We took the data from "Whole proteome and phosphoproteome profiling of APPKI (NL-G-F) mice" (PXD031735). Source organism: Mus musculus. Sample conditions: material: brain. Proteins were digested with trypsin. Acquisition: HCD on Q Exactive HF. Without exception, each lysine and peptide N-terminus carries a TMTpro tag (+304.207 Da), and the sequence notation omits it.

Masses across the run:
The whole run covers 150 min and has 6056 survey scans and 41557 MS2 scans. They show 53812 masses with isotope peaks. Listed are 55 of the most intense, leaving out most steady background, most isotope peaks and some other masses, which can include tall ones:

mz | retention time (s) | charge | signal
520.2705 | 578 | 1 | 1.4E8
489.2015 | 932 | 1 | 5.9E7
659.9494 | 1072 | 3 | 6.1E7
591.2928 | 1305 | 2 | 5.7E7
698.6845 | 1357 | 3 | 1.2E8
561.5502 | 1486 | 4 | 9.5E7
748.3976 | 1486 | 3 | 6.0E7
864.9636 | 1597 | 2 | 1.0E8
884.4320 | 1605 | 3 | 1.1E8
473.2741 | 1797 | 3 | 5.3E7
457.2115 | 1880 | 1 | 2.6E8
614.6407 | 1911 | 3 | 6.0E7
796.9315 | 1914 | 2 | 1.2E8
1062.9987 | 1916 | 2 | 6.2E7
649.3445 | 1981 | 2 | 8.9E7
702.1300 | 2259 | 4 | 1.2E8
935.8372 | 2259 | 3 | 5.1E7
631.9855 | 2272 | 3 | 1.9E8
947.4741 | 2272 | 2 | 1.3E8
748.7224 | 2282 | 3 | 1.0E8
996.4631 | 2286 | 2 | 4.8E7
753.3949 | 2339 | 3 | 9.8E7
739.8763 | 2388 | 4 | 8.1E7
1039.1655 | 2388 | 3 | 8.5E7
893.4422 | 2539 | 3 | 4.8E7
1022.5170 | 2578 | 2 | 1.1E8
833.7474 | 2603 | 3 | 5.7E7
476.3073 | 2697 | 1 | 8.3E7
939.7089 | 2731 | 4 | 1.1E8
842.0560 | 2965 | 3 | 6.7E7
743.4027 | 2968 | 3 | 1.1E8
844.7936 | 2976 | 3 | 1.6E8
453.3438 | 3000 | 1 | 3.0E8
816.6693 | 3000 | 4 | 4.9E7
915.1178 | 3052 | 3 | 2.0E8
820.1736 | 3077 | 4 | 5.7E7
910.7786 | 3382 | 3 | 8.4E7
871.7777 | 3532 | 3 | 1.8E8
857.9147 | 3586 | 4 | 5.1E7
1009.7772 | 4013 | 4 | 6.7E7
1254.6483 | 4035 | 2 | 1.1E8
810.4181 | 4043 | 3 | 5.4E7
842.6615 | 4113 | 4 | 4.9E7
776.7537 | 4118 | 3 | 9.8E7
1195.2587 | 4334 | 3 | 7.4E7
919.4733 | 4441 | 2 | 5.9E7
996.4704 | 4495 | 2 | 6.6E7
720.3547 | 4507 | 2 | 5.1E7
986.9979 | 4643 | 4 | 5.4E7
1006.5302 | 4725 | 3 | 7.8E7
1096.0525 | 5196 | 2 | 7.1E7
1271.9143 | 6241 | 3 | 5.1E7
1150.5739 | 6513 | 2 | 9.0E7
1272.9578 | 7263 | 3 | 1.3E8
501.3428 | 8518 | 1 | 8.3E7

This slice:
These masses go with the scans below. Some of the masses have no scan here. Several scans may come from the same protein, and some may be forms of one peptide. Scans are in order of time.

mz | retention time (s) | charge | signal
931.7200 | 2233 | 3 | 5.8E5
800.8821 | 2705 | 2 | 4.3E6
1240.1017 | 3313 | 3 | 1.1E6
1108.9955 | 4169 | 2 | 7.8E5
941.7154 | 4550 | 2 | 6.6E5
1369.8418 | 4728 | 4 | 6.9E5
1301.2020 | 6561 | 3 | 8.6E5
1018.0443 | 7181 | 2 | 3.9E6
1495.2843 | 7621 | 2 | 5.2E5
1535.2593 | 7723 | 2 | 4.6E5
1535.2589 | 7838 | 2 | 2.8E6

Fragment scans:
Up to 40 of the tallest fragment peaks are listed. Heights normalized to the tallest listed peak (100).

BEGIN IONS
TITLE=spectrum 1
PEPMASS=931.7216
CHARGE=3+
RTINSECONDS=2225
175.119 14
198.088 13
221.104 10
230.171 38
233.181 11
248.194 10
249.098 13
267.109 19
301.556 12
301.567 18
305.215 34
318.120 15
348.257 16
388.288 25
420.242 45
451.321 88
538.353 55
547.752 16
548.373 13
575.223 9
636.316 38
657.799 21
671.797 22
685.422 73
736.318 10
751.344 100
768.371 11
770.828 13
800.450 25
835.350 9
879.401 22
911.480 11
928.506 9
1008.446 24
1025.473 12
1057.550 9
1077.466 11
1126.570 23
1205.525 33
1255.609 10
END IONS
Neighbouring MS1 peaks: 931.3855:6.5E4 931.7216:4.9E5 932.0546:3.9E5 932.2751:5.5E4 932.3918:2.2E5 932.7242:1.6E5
Labelled peaks:
451.321	y1
538.353	y2
685.422	y3
800.450	y4
928.506	y5
1057.550	y6
420.242	b1
636.316	b3
751.344	b4
879.401	b5
1008.446	b6
911.480	y5-17
1126.570	y7-98
1255.609	y8-98
1077.466	b7-98
1205.525	b8-98
671.797	b9-98^2
736.318	b10-98^2
249.098	internal HE-18
267.109	internal HE
305.215	tag ion
Proposed peptides:
#1 DTDDQES[+79.9663]QHES[+79.9663]EQDFSK (0.99)

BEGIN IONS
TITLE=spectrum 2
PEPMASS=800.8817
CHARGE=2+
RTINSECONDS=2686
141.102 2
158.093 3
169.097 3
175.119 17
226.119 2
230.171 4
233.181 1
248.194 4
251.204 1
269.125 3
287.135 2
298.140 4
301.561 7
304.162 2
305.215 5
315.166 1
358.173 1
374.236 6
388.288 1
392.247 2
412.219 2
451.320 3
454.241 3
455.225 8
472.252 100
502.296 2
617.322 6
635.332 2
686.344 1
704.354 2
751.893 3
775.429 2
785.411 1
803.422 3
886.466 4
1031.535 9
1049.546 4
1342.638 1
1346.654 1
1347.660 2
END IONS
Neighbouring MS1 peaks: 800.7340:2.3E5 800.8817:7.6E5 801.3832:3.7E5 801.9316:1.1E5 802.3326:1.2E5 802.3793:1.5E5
Labelled peaks:
175.119	y1
304.162	y2
472.252	y4
886.466	y8
158.093	y1-17
287.135	y2-17
358.173	y3-17
454.241	y4-18
455.225	y4-17
502.296	b2-98
617.322	b3-98
704.354	b4-98
803.422	b5-98
1031.535	b7-98
751.893	prec-98^2
141.102	internal PA-28
169.097	internal PA
298.140	internal PAE
305.215	tag ion
Proposed peptides:
#1 S[+79.9663]QDSVLDPAER (0.90)
#2 SQDS[+79.9663]VLDPAER (0.10)
Localization is not certain.

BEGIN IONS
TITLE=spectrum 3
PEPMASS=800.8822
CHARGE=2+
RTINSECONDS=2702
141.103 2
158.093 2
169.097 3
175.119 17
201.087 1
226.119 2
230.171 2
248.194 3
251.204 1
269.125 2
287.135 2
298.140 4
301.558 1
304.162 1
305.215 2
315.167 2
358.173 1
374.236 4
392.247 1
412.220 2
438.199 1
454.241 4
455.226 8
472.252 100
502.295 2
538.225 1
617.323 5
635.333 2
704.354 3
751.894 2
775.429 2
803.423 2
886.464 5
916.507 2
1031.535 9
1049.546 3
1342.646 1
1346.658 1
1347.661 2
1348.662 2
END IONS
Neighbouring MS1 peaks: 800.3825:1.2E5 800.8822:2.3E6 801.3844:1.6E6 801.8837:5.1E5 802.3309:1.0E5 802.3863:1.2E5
The same precursor as scan 2 and at about the same time. Shared peaks include that scan's y1, y2, y4 and y8.
Labelled peaks:
175.119	y1
304.162	y2
472.252	y4
886.464	y8
158.093	y1-17
287.135	y2-17
358.173	y3-17
454.241	y4-18
455.226	y4-17
502.295	b2-98
617.323	b3-98
704.354	b4-98
803.423	b5-98
916.507	b6-98
1031.535	b7-98
751.894	prec-98^2
141.103	internal PA-28
169.097	internal PA
201.087	internal AE
298.140	internal PAE
305.215	tag ion
Proposed peptides:
#1 S[+79.9663]QDSVLDPAER (0.90)
#2 SQDS[+79.9663]VLDPAER (0.05)
Localization is not certain.

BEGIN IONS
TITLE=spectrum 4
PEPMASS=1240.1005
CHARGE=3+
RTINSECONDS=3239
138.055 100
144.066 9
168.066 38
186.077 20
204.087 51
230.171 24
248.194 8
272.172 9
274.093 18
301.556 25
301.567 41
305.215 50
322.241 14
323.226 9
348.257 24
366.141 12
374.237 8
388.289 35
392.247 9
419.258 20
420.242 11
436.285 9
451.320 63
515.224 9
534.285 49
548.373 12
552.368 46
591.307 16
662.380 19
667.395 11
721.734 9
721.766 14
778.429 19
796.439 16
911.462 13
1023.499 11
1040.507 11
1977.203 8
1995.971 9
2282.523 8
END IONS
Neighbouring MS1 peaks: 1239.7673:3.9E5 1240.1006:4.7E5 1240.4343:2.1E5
Labelled peaks: none made
Proposed peptides: no peptide assigned

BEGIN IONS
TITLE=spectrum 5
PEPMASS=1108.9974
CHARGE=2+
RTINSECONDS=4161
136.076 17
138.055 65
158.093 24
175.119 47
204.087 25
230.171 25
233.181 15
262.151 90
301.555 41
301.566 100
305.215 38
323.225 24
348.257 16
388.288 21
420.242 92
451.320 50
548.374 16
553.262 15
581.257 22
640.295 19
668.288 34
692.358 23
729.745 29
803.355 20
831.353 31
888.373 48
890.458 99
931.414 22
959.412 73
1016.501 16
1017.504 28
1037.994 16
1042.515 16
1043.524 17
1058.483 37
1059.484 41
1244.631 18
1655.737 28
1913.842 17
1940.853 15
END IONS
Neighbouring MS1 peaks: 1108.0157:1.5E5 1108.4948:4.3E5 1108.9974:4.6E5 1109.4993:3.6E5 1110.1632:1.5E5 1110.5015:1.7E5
Labelled peaks:
175.119	y1
831.353	y5
888.373	y6
959.412	y7
1059.484	b7
1913.842	b15
158.093	y1-17
136.076	imm(Y)
305.215	tag ion
Proposed peptides:
#1 MNGTLS[+79.9663]AGAAAGY[+79.9663]RQER (0.40)
#2 MNGT[+79.9663]LSAGAAAGY[+79.9663]RQER (0.30)
#3 MNGT[+79.9663]LS[+79.9663]AGAAAGYRQER (0.10)
Localization is not certain.

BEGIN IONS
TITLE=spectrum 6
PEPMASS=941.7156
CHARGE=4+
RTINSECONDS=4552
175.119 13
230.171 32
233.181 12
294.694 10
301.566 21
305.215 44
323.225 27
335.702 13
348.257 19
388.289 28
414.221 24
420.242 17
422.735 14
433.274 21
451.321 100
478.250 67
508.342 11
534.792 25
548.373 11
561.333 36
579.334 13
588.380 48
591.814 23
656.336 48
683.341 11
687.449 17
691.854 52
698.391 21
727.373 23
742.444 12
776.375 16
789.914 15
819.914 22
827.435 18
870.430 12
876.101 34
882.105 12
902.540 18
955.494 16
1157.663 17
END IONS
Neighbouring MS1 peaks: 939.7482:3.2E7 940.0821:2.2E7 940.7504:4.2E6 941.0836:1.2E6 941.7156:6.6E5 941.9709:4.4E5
Labelled peaks:
451.321	y1
588.380	y2
294.694	y2^2
687.449	y3
902.540	y5
1157.663	y8
579.334	y8^2
433.274	b1
561.333	b2
698.391	b3
827.435	b4
414.221	b4^2
955.494	b5
478.250	b5^2
534.792	b6^2
591.814	b7^2
656.336	b8^2
691.854	b9^2
727.373	b10^2
819.914	b12^2
683.341	b9-17^2
305.215	tag ion
Proposed peptides:
#1 QQHEQLNEAAQGILTGPGDM[+15.9949]S[+79.9663]PSASQVHK via the M+1 peak (0.80)
#2 QQHEQLNEAAQGILT[+79.9663]GPGDM[+15.9949]SPSASQVHK via the M+1 peak (0.20)
Localization is not certain.

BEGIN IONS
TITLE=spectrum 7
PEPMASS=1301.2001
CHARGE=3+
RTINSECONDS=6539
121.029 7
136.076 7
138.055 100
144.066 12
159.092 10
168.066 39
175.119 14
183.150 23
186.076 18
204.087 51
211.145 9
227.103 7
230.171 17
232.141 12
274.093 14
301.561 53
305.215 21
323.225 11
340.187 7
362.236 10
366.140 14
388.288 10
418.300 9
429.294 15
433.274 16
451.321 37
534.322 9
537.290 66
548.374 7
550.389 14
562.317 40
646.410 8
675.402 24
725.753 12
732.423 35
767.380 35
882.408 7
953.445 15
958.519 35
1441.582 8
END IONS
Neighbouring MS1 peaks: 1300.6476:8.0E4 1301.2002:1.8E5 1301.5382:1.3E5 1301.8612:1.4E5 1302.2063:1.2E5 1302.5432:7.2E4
Labelled peaks:
175.119	y1
232.141	y2
537.290	y5
767.380	y7
882.408	y8
953.445	y9
1441.582	y13
362.236	b1
433.274	b2
562.317	b3
675.402	b4
732.423	b5
958.519	b7
534.322	a3
340.187	internal EPL
159.092	imm(W)
305.215	tag ion
Proposed peptides:
#1 GAELGPEPLELS[+79.9663]DS[+79.9663]GDDAGWEDEDADTEPAHGR (0.90)

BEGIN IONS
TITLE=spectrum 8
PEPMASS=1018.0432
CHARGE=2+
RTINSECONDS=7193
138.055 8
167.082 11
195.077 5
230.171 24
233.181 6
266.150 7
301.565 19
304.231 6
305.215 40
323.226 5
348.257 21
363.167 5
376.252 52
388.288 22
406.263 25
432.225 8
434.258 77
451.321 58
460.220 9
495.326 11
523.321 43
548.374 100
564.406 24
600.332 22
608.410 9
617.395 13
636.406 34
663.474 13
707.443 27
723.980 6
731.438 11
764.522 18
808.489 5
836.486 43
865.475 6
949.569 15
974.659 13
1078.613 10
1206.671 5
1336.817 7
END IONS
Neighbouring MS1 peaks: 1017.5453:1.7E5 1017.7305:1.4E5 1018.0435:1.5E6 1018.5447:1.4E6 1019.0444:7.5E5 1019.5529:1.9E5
Labelled peaks:
451.321	y1
548.374	y2
376.252	b1
523.321	b2
636.406	b3
707.443	b4
836.486	b5
949.569	b6
1078.613	b7
1206.671	b8
617.395	y3-98
731.438	y4-98
348.257	a1
495.326	a2
608.410	a3
808.489	a5
305.215	tag ion
Proposed peptides:
#1 AFLAELEQNS[+79.9663]PK (0.99)

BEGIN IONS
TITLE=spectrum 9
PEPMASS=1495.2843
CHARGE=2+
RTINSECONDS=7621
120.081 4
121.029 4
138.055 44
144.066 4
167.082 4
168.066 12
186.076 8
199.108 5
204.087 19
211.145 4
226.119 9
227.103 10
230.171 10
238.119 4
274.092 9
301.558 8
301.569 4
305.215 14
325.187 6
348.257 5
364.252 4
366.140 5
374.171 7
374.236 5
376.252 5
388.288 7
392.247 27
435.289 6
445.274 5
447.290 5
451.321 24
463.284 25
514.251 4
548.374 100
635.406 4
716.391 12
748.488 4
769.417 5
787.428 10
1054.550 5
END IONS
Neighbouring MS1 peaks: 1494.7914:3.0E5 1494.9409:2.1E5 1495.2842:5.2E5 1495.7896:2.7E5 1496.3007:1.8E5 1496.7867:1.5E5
Labelled peaks:
451.321	y1
548.374	y2
748.488	y4
392.247	b1
463.284	b2
445.274	b2-18
716.391	b5-18
787.428	b6-18
364.252	a1
435.289	a2
199.108	internal PE-28
211.145	internal PL
227.103	internal PE
374.171	internal PEF
514.251	internal PLSTD
120.081	imm(F)
305.215	tag ion
Proposed peptides:
#1 SAPSSAPST[+79.9663]PLSTDAPEFLSIPK via the M+1 peak (0.15)
#2 SAPSS[+79.9663]APSTPLSTDAPEFLSIPK via the M+1 peak (0.15)
#3 SAPSSAPSTPLS[+79.9663]TDAPEFLSIPK via the M+1 peak (0.05)
#4 SAPS[+79.9663]SAPSTPLSTDAPEFLSIPK via the M+1 peak (0.05)
Localization is not certain.

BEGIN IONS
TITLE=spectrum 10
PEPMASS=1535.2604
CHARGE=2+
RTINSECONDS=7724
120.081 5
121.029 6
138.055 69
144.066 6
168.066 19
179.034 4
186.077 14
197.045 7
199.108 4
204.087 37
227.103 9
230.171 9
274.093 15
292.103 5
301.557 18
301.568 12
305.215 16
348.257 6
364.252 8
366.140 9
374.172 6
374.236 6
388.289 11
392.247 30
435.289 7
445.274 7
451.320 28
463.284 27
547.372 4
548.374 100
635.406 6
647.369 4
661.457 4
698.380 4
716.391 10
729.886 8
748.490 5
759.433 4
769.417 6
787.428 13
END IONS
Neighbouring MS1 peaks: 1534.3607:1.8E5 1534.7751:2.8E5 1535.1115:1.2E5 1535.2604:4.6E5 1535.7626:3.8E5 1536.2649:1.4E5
Labelled peaks:
451.320	y1
548.374	y2
661.457	y3
748.490	y4
392.247	b1
463.284	b2
647.369	b4
445.274	b2-18
716.391	b5-98
787.428	b6-98
364.252	a1
435.289	a2
199.108	internal PE-28
227.103	internal PE
374.172	internal PEF
120.081	imm(F)
305.215	tag ion
Proposed peptides:
#1 SAPSS[+79.9663]APST[+79.9663]PLSTDAPEFLSIPK via the M+1 peak (0.25)
#2 SAPSS[+79.9663]APSTPLS[+79.9663]TDAPEFLSIPK via the M+1 peak (0.10)
#3 SAPSS[+79.9663]APS[+79.9663]TPLSTDAPEFLSIPK via the M+1 peak (0.10)
#4 SAPSS[+79.9663]APSTPLST[+79.9663]DAPEFLSIPK via the M+1 peak (0.10)
Localization is not certain.

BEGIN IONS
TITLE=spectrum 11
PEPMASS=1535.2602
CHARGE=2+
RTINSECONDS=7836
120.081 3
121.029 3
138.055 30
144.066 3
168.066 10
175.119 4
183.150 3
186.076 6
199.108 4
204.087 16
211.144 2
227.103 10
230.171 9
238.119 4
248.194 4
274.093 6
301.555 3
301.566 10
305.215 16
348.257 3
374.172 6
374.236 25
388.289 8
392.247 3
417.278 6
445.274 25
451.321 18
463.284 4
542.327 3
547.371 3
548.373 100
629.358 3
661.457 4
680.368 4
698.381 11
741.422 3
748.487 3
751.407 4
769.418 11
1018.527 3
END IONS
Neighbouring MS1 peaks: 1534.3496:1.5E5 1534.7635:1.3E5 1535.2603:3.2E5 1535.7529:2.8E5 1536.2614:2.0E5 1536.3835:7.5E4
Labelled peaks:
451.321	y1
548.373	y2
661.457	y3
748.487	y4
445.274	b2-98
542.327	b3-98
629.358	b4-98
183.150	internal PL-28
199.108	internal PE-28
211.144	internal PL
227.103	internal PE
374.172	internal PEF
120.081	imm(F)
305.215	tag ion
Proposed peptides:
#1 S[+79.9663]APSSAPST[+79.9663]PLSTDAPEFLSIPK via the M+1 peak (0.15)
#2 S[+79.9663]APSSAPSTPLS[+79.9663]TDAPEFLSIPK via the M+1 peak (0.10)
#3 S[+79.9663]APSS[+79.9663]APSTPLSTDAPEFLSIPK via the M+1 peak (0.10)
#4 S[+79.9663]APSSAPSTPLST[+79.9663]DAPEFLSIPK via the M+1 peak (0.10)
Localization is not certain.

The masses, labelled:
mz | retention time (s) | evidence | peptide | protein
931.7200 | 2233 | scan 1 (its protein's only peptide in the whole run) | DTDDQES[+79.9663]QHES[+79.9663]EQDFSK | Kcnv1 (rests on one peptide)
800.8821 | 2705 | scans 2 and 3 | S[+79.9663]QDSVLDPAER (site uncertain) | Macf1
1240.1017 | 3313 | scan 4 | unassigned | -
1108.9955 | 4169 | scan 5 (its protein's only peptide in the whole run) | MNGTLS[+79.9663]AGAAAGY[+79.9663]RQER (only a guess) | Slc38a5, if the peptide is right (rests on one peptide)
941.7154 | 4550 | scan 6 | QQHEQLNEAAQGILTGPGDM[+15.9949]S[+79.9663]PSASQVHK via the M+1 peak (site uncertain) | Macf1
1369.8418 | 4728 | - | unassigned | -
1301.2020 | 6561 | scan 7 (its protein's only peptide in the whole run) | GAELGPEPLELS[+79.9663]DS[+79.9663]GDDAGWEDEDADTEPAHGR | Prmt3 (rests on one peptide)
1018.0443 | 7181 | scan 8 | AFLAELEQNS[+79.9663]PK | Macf1
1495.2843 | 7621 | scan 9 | SAPSSAPST[+79.9663]PLSTDAPEFLSIPK via the M+1 peak (only a guess) | Pitpnc1, if the peptide is right
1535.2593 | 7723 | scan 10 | SAPSS[+79.9663]APST[+79.9663]PLSTDAPEFLSIPK via the M+1 peak (only a guess) | Pitpnc1, if the peptide is right
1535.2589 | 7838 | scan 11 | S[+79.9663]APSSAPST[+79.9663]PLSTDAPEFLSIPK via the M+1 peak (only a guess) | Pitpnc1, if the peptide is right

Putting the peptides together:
- Scans 2, 3, 6 and 8: 3 peptides of Microtubule-actin cross-linking factor 1, isoforms 1/2/3/4 (Macf1, Q9QXZ0). These scans cover residues 57-67, 4474-4485 and 4591-4619 of its 7354 residues.